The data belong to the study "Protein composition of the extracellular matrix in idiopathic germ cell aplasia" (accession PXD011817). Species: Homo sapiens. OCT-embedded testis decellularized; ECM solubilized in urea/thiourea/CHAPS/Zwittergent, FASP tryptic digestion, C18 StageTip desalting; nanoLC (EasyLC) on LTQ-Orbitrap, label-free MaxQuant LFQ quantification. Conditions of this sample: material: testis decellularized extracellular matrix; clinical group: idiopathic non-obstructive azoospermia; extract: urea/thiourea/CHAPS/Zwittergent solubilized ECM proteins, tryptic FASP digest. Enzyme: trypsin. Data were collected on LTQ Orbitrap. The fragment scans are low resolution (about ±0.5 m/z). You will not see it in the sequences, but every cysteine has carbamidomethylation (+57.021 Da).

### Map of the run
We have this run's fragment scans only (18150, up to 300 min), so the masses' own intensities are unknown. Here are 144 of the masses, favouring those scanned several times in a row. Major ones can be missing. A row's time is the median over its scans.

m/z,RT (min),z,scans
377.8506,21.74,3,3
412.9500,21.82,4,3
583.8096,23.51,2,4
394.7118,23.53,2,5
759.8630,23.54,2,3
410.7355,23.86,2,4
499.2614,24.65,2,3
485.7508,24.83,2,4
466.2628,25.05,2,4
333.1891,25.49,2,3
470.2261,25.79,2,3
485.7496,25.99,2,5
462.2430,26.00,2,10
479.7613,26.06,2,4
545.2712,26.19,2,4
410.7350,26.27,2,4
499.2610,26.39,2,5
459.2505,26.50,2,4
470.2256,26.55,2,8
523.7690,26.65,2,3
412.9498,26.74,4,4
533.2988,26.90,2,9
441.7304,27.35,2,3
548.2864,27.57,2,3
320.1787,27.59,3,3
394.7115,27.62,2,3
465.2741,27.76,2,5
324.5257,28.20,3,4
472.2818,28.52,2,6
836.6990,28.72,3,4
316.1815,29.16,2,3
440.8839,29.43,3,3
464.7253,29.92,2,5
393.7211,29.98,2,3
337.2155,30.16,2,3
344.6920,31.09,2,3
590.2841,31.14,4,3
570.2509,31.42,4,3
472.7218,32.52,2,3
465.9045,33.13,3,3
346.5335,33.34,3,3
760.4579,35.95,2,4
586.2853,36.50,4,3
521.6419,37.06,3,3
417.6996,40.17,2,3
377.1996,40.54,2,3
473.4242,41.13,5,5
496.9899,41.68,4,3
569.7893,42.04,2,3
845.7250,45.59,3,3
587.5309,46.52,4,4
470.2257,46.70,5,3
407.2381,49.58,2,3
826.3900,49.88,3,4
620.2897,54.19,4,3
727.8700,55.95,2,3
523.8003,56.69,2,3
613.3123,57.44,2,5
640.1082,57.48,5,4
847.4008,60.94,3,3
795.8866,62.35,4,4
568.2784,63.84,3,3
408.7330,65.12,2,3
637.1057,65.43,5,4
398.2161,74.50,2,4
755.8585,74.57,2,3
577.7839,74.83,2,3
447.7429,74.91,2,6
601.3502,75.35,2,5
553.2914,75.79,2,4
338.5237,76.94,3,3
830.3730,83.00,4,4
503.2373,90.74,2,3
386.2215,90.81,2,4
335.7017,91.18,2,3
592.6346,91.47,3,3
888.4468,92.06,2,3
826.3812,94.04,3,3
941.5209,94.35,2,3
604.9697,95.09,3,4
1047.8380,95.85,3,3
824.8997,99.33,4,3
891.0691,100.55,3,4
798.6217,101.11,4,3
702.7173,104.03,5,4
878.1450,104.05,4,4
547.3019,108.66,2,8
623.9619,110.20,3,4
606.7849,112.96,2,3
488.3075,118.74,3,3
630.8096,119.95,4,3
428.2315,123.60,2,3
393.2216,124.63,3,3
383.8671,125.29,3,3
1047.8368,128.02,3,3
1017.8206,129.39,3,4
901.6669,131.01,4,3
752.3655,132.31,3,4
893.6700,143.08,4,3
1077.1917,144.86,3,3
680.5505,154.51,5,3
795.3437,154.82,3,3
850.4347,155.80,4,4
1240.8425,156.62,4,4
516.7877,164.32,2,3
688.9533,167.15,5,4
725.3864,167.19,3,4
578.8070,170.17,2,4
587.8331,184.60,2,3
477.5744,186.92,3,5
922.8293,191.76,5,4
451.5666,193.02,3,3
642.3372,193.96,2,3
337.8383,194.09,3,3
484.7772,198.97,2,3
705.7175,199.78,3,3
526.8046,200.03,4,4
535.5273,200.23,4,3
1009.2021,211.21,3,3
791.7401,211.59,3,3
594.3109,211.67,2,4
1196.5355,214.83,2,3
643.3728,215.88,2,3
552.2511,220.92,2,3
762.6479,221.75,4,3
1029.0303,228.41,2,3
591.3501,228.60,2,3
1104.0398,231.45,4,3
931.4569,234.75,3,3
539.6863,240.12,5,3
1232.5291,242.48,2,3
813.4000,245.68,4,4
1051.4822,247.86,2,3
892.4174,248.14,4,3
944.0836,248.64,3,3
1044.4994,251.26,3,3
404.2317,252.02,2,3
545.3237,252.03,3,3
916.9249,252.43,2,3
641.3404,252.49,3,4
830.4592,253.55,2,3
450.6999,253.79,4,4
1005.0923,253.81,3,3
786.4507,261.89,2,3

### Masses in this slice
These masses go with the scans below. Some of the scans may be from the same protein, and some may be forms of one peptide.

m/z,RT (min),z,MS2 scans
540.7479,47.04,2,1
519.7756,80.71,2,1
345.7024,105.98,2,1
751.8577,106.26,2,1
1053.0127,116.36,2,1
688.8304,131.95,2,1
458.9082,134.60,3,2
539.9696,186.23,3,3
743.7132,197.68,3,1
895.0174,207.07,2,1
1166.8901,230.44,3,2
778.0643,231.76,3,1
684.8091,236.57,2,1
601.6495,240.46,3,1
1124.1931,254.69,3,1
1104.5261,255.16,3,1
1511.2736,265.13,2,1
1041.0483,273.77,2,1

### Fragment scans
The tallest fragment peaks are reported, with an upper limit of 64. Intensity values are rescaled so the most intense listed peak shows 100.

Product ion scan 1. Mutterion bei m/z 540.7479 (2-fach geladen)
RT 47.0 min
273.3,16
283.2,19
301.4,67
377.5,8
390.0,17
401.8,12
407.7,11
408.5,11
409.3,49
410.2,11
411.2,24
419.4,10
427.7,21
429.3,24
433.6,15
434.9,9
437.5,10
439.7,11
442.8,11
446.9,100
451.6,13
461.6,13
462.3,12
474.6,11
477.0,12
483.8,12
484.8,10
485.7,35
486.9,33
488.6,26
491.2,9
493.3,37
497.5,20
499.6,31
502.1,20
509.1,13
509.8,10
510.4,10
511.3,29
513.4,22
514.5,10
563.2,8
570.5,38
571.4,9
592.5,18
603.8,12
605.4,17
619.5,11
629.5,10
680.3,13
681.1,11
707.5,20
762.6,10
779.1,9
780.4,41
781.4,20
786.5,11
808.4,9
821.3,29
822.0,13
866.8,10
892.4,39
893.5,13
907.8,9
Peak labels:
mz,ion
301.4,y(3)
513.4,y(5)
570.5,y(6)
707.5,y(7)
821.3,y(9)
892.4,y(10)
446.9,y(10) 2+
511.3,b(6)
780.4,b(9)
493.3,b(6)-H2O
514.5,y(5) 13C
571.4,y(6) 13C
781.4,b(9) 13C
893.5,y(10) 13C
Likeliest peptide: GMAGGHGPDGPK
Reliability: 0.90

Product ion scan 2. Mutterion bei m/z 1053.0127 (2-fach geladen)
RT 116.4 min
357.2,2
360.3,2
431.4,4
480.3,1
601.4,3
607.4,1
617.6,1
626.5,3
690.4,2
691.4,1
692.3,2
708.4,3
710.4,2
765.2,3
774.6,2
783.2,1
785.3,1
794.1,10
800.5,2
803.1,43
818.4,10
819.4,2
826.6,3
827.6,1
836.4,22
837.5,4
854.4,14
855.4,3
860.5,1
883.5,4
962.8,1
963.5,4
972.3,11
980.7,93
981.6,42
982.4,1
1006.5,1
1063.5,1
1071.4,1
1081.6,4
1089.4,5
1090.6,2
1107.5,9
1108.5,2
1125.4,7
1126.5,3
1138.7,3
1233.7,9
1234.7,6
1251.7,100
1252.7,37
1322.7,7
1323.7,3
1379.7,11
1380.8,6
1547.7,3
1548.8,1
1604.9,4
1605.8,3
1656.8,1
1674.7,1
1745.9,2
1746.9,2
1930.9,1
Peak labels: -
Likeliest peptide: unassigned

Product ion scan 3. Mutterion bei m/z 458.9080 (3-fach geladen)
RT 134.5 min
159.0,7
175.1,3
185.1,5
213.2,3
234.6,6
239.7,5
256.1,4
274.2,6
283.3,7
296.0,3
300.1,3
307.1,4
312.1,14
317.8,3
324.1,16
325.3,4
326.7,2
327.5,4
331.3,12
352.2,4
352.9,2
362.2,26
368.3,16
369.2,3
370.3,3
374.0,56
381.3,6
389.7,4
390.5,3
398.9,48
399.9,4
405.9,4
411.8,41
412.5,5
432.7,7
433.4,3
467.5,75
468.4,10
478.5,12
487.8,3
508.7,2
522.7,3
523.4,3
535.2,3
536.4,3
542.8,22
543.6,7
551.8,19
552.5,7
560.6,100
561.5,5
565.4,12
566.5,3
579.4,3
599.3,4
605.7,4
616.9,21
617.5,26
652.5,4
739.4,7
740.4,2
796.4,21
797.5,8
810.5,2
Peak labels:
mz,ion
274.2,y(2)
331.3,y(3)
565.4,y(5)
652.5,y(6)
326.7,y(6) 2+
739.4,y(7)
370.3,y(7) 2+
796.4,y(8)
398.9,y(8) 2+
467.5,y(9) 2+
312.1,y(9) 3+
560.6,y(10) 2+
374.0,y(10) 3+
616.9,y(11) 2+
411.8,y(11) 3+
256.1,b(2)
579.4,b(4)
362.2,b(6) 2+
810.5,b(7)
566.5,y(5) 13C
740.4,y(7) 13C
797.5,y(8) 13C
Likeliest peptide: (carb)-VIWHGSSPHGVR
Reliability: 0.85
Alternatives: other - 0.15

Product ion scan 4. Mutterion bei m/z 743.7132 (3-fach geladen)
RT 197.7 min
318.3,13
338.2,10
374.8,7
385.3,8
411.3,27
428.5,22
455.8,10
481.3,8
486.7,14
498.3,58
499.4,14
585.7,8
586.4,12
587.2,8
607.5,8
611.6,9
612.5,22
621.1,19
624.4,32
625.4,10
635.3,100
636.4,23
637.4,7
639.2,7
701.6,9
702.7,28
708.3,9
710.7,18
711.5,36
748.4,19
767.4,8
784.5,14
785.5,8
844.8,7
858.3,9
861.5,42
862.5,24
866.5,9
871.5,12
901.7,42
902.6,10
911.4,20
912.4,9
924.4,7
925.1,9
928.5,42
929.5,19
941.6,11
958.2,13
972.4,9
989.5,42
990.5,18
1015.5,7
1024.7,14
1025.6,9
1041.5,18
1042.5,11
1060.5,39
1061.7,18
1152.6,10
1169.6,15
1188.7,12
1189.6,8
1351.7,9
Peak labels:
mz,ion
338.2,y(2)
498.3,y(3)
635.3,y(4)
318.3,y(4) 2+
748.4,y(5)
374.8,y(5) 2+
861.5,y(6)
989.5,y(7)
1060.5,y(8)
1188.7,y(9)
901.7,y(15) 2+
1015.5,y(17) 2+
624.4,b(5)
784.5,b(6)
871.5,b(7)
928.5,b(8)
1041.5,b(9)
1169.6,b(10)
621.1,b(11) 2+
866.5,b(15) 2+
481.3,y(3)-NH3
411.3,b(3)-NH3
767.4,b(6)-NH3
911.4,b(8)-NH3
1152.6,b(10)-NH3
499.4,y(3) 13C
625.4,b(5) 13C
636.4,y(4) 13C
785.5,b(6) 13C
862.5,y(6) 13C
912.4,b(8)-NH3 13C
929.5,b(8) 13C
990.5,y(7) 13C
1042.5,b(9) 13C
1061.7,y(8) 13C
1189.6,y(9) 13C
Likeliest peptide: (carb)-RVEPVCSGLQAQILHCYR
Reliability: 0.80
Alternatives: other - 0.20

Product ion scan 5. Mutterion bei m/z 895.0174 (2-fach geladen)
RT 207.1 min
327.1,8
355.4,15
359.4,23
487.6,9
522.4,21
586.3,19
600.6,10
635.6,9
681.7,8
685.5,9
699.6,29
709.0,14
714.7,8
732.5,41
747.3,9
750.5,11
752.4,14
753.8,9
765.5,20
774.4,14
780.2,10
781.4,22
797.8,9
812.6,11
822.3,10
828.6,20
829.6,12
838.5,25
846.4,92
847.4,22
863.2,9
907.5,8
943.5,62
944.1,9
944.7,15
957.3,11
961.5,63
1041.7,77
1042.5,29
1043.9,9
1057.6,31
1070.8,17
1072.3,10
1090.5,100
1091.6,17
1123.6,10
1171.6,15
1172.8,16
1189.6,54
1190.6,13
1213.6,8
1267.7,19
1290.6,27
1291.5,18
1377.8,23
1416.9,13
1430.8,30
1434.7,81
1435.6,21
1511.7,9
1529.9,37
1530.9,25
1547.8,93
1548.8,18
Peak labels:
mz,ion
359.4,y(3)
522.4,y(4)
635.6,y(5)
732.5,y(6)
846.4,y(7)
961.5,y(8)
1090.5,y(9)
1189.6,y(10)
1290.6,y(11)
1377.8,y(12)
1434.7,y(13)
1547.8,y(14)
774.4,y(14) 2+
838.5,y(15) 2+
355.4,b(3)
600.6,b(6)
699.6,b(7)
943.5,b(9)
1057.6,b(10)
1267.7,b(12)
1430.8,b(13)
1529.9,b(14)
1171.6,y(10)-H2O
1416.9,y(13)-H2O
1511.7,b(14)-H2O
765.5,b(14) 2+ or y(14)-H2O 2+
828.6,b(8) or y(7)-H2O
847.4,y(7) 13C
1091.6,y(9) 13C
1190.6,y(10) 13C
1291.5,y(11) 13C
1435.6,y(13) 13C
1530.9,b(14) 13C
1548.8,y(14) 13C
Likeliest peptide: IKIGSTVEDNPLYVLK
Reliability: 0.99

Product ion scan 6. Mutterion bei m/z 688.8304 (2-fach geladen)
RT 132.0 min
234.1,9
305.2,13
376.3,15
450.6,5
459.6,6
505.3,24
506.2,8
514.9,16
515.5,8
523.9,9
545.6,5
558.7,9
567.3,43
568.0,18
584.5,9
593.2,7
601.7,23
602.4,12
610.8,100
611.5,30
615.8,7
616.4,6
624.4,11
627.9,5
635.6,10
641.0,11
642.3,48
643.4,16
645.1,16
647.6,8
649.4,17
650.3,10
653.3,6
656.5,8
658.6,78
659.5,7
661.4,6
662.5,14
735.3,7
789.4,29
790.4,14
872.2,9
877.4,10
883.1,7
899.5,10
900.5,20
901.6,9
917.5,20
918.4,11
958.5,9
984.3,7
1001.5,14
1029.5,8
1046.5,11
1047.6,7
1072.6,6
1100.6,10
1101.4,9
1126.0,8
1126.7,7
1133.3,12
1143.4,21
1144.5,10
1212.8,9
Peak labels:
mz,ion
234.1,y(2)
305.2,y(3)
376.3,y(4)
505.3,y(5)
642.3,y(6)
789.4,y(7)
917.5,y(8)
1046.5,y(9)
523.9,y(9) 2+
567.3,y(10) 2+
610.8,y(11) 2+
735.3,b(6)
1001.5,b(8)
1072.6,b(9)
1143.4,b(10)
615.8,b(11) 2+
624.4,y(6)-H2O
899.5,y(8)-H2O
1029.5,y(9)-NH3
984.3,b(8)-NH3
506.2,y(5) 13C
643.4,y(6) 13C
790.4,y(7) 13C
918.4,y(8) 13C
1047.6,y(9) 13C
1144.5,b(10) 13C
Likeliest peptide: (carb)-LSSEQFHEAASK
Reliability: 0.90

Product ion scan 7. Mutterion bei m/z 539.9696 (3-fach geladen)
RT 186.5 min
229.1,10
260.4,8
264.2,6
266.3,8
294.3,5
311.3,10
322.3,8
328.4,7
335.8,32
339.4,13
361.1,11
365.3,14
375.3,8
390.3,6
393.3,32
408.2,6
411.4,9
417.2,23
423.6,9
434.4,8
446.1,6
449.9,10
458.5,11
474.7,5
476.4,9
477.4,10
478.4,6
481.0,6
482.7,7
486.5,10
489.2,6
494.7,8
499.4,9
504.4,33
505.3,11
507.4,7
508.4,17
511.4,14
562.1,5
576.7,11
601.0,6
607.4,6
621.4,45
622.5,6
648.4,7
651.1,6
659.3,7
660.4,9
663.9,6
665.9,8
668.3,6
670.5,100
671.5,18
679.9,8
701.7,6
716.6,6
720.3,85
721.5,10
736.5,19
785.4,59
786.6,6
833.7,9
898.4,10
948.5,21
Peak labels:
mz,ion
260.4,y(2)
375.3,y(3)
476.4,y(4)
670.5,y(6)
335.8,y(6) 2+
785.4,y(7)
393.3,y(7) 2+
898.4,y(8)
449.9,y(8) 2+
499.4,y(9) 2+
508.4,b(4)
621.4,b(5)
311.3,b(5) 2+
720.3,b(6)
417.2,b(7) 2+
948.5,b(8)
474.7,b(8) 2+
679.9,b(12) 2+
736.5,b(13) 2+
671.5,y(6) 13C
786.6,y(7) 13C
Likeliest peptide: HEQILVLDPPTDLK
Reliability: 0.99

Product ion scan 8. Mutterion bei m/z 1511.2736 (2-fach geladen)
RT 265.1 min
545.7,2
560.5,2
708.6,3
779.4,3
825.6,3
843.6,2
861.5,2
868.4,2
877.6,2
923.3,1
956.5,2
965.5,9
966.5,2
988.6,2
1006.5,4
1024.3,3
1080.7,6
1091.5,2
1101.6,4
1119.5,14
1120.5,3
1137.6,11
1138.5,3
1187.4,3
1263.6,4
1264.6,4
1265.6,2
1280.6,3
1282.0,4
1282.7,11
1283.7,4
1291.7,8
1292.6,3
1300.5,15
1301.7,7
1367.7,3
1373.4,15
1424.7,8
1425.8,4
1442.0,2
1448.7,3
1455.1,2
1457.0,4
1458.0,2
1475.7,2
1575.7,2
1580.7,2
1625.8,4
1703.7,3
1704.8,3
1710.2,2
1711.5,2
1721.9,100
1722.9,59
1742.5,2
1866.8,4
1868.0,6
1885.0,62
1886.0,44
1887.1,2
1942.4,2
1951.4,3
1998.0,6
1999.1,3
Peak labels:
mz,ion
708.6,y(6)
779.4,y(7)
965.5,y(8)
1080.7,y(9)
1280.6,y(11)
1367.7,y(12)
1424.7,y(13)
1721.9,y(16)
861.5,y(16) 2+
1885.0,y(17)
1998.0,y(18)
1291.7,y(24) 2+
1373.4,y(25) 2+
1137.6,b(10)
1300.5,b(11)
1868.0,y(17)-NH3
1006.5,b(9)-H2O
1119.5,b(10)-H2O
1282.7,b(11)-H2O
966.5,y(8) 13C
1138.5,b(10) 13C
1283.7,b(11)-H2O 13C
1301.7,b(11) 13C
1425.8,y(13) 13C
1722.9,y(16) 13C
1886.0,y(17) 13C
1999.1,y(18) 13C
Likeliest peptide: YIYGPIESTIYPISGSSLDWAYDLGIK
Reliability: 0.99

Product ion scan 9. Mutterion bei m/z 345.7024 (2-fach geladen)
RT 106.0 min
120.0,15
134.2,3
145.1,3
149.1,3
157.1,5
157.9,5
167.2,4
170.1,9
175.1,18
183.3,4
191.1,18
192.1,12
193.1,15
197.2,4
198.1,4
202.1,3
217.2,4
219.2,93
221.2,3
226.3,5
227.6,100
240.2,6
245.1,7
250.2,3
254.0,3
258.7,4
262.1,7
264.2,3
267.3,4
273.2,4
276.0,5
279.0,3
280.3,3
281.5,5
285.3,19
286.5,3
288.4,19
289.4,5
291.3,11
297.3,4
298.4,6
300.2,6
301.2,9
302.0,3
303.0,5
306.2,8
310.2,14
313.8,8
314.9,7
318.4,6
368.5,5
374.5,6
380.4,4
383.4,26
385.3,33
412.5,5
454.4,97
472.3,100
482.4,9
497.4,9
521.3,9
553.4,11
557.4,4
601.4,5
Peak labels: -
Likeliest peptide: unidentified

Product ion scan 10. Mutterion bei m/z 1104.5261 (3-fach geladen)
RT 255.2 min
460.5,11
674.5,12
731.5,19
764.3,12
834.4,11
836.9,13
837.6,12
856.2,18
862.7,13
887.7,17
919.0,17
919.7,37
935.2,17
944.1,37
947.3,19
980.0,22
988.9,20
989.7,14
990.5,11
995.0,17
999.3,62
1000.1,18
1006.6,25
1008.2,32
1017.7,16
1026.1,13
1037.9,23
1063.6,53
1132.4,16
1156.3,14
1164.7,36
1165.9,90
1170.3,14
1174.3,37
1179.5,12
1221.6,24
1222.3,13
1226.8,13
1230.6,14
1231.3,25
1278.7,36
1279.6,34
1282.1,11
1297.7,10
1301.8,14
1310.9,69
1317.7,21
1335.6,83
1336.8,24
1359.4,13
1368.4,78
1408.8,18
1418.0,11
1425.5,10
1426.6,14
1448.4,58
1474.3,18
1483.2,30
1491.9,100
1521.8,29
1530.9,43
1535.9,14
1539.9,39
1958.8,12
Peak labels:
mz,ion
674.5,y(6)
731.5,y(7)
919.7,y(9)
1006.6,y(10)
1063.6,y(11)
1164.7,y(12)
1221.6,y(13)
1278.7,y(14)
1335.6,y(15)
1535.9,y(17)
836.9,y(18) 2+
887.7,y(19) 2+
944.1,y(20) 2+
1008.2,y(21) 2+
1174.3,y(24) 2+
1230.6,y(25) 2+
1310.9,y(26) 2+
1368.4,y(27) 2+
1448.4,y(28) 2+
1491.9,y(29) 2+
995.0,y(29) 3+
1297.7,b(11)
1425.5,b(12)
988.9,b(17) 2+
1017.7,b(18) 2+
1426.6,b(28) 2+
1539.9,b(30) 2+
1317.7,y(15)-H2O
935.2,y(20)-H2O 2+
1301.8,y(26)-H2O 2+
1359.4,y(27)-H2O 2+
947.3,b(8)-H2O
1132.4,b(10)-H2O
1958.8,b(17)-H2O
980.0,b(17)-H2O 2+
1282.1,b(25)-H2O 2+
1474.3,b(29)-H2O 2+
1530.9,b(30)-H2O 2+
460.5,y(9) 2+ or y(4)
1279.6,y(14) 13C
1336.8,y(15) 13C
Likeliest peptide: EAESCDCLQGFQLTHSLGGGTGSGMGTLLISK
Reliability: 0.70
Alternatives: EAESCDCLQGFQLTHSLGGGTGSGMGTLLLSK - 0.30

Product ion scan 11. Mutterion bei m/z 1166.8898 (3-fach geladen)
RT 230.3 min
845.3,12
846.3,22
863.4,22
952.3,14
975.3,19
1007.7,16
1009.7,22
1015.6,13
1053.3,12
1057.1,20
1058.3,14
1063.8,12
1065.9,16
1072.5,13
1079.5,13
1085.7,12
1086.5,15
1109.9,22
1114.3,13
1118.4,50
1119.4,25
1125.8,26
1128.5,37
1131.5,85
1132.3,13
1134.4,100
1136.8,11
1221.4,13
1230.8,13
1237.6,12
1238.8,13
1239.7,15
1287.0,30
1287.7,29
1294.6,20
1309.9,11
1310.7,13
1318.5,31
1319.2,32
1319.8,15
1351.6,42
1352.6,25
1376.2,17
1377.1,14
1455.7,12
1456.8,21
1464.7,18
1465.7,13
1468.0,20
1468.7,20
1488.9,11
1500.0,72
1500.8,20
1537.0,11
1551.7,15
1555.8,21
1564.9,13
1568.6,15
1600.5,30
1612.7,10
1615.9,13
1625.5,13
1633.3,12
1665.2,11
Peak labels:
mz,ion
1079.5,y(11)
1237.6,y(13)
1294.6,y(14)
1351.6,y(15)
1464.7,y(16)
1551.7,y(17)
952.3,y(20) 2+
1238.8,y(25) 2+
1318.5,y(26) 2+
1500.0,y(29) 2+
863.4,b(7)
1468.7,b(12)
1131.5,b(20) 2+
1633.3,b(31) 2+
845.3,y(18) 2+ or b(7)-H2O
1352.6,y(15) 13C
1465.7,y(16) 13C
Likeliest peptide: (carb)-KEAESCDCLQGFQLTHSLGGGTGSGM(ox)GTLLISK
Reliability: 0.45
Alternatives: K(carb)EAESCDCLQGFQLTHSLGGGTGSGM(ox)GTLLISK - 0.20; (carb)-KEAESCDCLQGFQLTHSLGGGTGSGM(ox)GTLLLSK - 0.10; other - 0.25

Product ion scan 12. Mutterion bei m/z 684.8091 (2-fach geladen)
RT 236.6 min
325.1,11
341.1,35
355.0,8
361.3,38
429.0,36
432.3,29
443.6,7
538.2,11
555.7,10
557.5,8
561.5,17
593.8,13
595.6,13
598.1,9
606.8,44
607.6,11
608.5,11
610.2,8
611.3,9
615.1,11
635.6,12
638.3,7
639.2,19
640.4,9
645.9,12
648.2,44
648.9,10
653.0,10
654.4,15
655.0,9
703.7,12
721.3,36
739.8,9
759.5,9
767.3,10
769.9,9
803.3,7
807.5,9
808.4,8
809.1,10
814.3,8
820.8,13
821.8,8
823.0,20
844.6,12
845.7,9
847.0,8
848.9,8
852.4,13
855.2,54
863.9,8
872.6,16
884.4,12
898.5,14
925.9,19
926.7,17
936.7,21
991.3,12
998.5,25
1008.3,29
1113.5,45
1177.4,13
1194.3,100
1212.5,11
Peak labels:
mz,ion
361.3,y(2)
432.3,y(3)
561.5,y(4)
721.3,y(5)
884.4,y(6)
998.5,y(7)
1113.5,y(8)
557.5,y(8) 2+
1212.5,y(9)
606.8,y(9) 2+
648.2,b(5)
1008.3,b(8)
991.3,b(8)-NH3
1177.4,b(9)-NH3
Likeliest peptide: (carb)-LVDNYCEAWR
Reliability: 0.90

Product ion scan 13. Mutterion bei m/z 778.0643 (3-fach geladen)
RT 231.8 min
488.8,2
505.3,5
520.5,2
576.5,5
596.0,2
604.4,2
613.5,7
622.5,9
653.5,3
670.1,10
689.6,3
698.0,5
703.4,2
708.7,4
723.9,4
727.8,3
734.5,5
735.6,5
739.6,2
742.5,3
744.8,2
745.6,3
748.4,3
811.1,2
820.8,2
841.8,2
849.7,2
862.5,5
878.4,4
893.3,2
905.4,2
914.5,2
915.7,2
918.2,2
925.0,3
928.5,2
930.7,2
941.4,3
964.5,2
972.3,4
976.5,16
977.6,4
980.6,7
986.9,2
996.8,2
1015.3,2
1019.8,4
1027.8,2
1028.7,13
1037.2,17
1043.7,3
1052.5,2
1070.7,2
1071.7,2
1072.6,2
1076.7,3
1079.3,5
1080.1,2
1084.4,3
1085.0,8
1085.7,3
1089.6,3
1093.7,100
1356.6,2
Peak labels: -
Likeliest peptide: unassigned

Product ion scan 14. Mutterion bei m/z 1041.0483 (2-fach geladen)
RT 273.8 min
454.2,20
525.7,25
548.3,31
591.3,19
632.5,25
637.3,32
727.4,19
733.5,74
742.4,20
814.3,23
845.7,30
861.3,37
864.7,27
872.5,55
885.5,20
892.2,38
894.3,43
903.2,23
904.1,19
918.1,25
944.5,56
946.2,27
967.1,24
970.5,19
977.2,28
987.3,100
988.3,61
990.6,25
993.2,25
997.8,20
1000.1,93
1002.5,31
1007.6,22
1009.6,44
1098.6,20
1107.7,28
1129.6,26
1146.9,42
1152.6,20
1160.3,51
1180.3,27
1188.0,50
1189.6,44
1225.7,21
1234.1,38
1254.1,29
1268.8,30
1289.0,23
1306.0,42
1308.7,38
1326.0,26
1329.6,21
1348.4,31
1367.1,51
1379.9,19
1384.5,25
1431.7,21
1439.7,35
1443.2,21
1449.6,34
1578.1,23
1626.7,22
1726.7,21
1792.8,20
Peak labels:
mz,ion
733.5,y(6)
1189.6,y(11)
946.2,y(18) 2+
637.3,b(5)
892.2,b(8)
1107.7,b(10)
1348.4,b(13)
1449.6,b(14)
1792.8,b(17)
885.5,y(8)-H2O
1431.7,b(14)-H2O
Likeliest peptide: (carb)-FSM(ox)LVAAIQSAGLTETLNR
Reliability: 0.40
Alternatives: other - 0.60

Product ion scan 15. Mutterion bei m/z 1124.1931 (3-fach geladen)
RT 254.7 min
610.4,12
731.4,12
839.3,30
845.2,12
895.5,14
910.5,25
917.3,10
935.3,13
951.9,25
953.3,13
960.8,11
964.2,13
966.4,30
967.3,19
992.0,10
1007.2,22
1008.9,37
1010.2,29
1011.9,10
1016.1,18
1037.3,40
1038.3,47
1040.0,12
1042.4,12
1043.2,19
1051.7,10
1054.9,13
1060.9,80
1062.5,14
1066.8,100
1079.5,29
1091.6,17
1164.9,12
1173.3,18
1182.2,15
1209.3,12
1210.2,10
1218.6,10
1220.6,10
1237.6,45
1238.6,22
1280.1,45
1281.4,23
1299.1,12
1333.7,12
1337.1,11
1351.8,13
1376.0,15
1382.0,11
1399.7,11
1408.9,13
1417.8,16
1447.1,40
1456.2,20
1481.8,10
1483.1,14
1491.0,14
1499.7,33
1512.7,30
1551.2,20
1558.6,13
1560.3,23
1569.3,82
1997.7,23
Peak labels:
mz,ion
731.4,y(7)
1079.5,y(11)
1237.6,y(13)
1351.8,y(15)
845.2,y(18) 2+
951.9,y(20) 2+
1016.1,y(21) 2+
1182.2,y(24) 2+
1499.7,y(29) 2+
1043.2,y(30) 3+
910.5,b(15) 2+
1218.6,b(23) 2+
1399.7,b(27) 2+
1512.7,b(29) 2+
1569.3,b(30) 2+
1062.5,y(11)-NH3
1220.6,y(13)-NH3
1333.7,y(15)-H2O
1007.2,y(21)-H2O 2+
1173.3,y(24)-H2O 2+
1560.3,b(30)-H2O 2+
895.5,y(19) 2+ or b(7)
1447.1,b(28)-H2O 2+ or y(28)-H2O 2+
1456.2,b(28) 2+ or y(28) 2+
Likeliest peptide: (carb)-EAESCDCLQGFQLTHSLGGGTGSGM(ox)GTLLISK
Reliability: 0.50
Alternatives: (carb)-EAESCDCLQGFQLTHSLGGGTGSGM(ox)GTLLLSK - 0.10; other - 0.40

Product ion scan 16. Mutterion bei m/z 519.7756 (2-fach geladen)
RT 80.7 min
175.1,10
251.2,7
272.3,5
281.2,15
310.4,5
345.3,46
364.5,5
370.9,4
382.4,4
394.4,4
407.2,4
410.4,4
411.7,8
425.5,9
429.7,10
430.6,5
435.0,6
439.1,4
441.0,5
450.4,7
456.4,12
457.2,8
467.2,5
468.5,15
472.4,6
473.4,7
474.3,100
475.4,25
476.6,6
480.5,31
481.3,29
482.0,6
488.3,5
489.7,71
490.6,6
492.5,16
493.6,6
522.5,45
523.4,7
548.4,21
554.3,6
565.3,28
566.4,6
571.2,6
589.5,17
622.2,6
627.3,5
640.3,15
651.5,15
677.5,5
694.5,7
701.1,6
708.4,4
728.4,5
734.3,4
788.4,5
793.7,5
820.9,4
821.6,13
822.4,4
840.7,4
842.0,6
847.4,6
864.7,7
Peak labels: -
Likeliest peptide: unknown

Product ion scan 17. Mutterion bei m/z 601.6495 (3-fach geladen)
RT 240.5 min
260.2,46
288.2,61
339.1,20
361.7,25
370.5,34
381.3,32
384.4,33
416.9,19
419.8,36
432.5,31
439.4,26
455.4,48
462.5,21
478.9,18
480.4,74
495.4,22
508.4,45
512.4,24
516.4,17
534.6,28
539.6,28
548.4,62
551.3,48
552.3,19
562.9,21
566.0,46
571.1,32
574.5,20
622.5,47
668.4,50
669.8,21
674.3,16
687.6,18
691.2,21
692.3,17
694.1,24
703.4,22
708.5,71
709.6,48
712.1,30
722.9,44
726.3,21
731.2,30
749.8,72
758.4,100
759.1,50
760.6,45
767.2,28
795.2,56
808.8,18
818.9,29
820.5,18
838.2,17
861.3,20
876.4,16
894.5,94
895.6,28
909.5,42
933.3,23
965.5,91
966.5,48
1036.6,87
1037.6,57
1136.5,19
Peak labels:
mz,ion
381.3,y(3)
708.5,y(6)
894.5,y(7)
965.5,y(8)
1036.6,y(9)
758.4,y(13) 2+
288.2,b(2)
668.4,b(5)
384.4,b(6) 2+
419.8,b(7) 2+
909.5,b(8)
455.4,b(8) 2+
548.4,b(9) 2+
712.1,b(12) 2+
539.6,b(9)-H2O 2+
260.2,a(2)
895.6,y(7) 13C
966.5,y(8) 13C
1037.6,y(9) 13C
Likeliest peptide: TWKDHVAAWDVIFSK
Reliability: 0.99

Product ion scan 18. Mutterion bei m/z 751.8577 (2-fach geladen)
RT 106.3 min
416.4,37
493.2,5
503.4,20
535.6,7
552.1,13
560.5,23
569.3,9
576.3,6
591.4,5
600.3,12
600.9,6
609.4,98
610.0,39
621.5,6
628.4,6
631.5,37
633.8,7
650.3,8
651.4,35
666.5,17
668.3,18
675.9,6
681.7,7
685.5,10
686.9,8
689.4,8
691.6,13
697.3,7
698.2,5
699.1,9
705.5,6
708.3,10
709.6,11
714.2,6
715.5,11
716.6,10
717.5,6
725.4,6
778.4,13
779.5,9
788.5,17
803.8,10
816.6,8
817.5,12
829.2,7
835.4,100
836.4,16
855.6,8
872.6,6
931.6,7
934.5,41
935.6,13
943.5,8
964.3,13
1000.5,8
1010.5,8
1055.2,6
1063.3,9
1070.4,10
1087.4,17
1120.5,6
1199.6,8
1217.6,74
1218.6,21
Peak labels:
mz,ion
416.4,y(4)
503.4,y(5)
560.5,y(6)
631.5,y(7)
778.4,y(8)
835.4,y(9)
934.5,y(10)
1120.5,y(12)
1217.6,y(13)
609.4,y(13) 2+
666.5,y(14) 2+
569.3,b(6)
668.3,b(7)
725.4,b(8)
872.6,b(9)
943.5,b(10)
1000.5,b(11)
1087.4,b(12)
817.5,y(9)-H2O
1199.6,y(13)-H2O
650.3,b(7)-H2O
651.4,b(7)-NH3
708.3,b(8)-NH3
1070.4,b(12)-NH3
552.1,b(6)-NH3 or y(12)-H2O 2+
836.4,y(9) 13C
935.6,y(10) 13C
1218.6,y(13) 13C
Likeliest peptide: NGNPGEVGFAGSP(ox)GAR
Reliability: 0.70
Alternatives: other - 0.30

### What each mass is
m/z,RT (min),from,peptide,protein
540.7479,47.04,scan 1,GMAGGHGPDGPK,COL5A2
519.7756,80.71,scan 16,unassigned,-
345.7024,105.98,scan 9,unassigned,-
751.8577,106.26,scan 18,NGNPGEVGFAGSP(ox)GAR (uncertain),"COL5A2, if the peptide is right"
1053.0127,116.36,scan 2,unassigned,-
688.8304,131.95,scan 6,(carb)-LSSEQFHEAASK,CHCHD6
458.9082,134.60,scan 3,(carb)-VIWHGSSPHGVR,COL15A1
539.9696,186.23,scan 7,HEQILVLDPPTDLK,VAPA
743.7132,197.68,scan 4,(carb)-RVEPVCSGLQAQILHCYR (uncertain),"CHCHD6, if the peptide is right"
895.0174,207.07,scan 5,IKIGSTVEDNPLYVLK,CPA3
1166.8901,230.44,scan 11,(carb)-KEAESCDCLQGFQLTHSLGGGTGSGM(ox)GTLLISK (only a guess),"TUBB (or a close relative), if the peptide is right"
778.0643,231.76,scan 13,unassigned,-
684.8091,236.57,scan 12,(carb)-LVDNYCEAWR,COL15A1
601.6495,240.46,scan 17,TWKDHVAAWDVIFSK,CYP11A1
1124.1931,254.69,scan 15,(carb)-EAESCDCLQGFQLTHSLGGGTGSGM(ox)GTLLISK (uncertain),"TUBB (or a close relative), if the peptide is right"
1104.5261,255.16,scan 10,EAESCDCLQGFQLTHSLGGGTGSGMGTLLISK (I or L uncertain),TUBB (or a close relative)
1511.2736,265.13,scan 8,YIYGPIESTIYPISGSSLDWAYDLGIK,CPA3
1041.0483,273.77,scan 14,(carb)-FSM(ox)LVAAIQSAGLTETLNR (only a guess),"TGFBI, if the peptide is right"

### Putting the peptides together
- Scans 3 and 12: 2 peptides of Collagen alpha-1(XV) chain (COL15A1, P39059). These scans cover residues 1322-1343 of its 1388 residues.
- Scans 5 and 8: 2 peptides of Mast cell carboxypeptidase A (CPA3, P15088). These scans cover residues 143-158 and 346-372 of its 417 residues.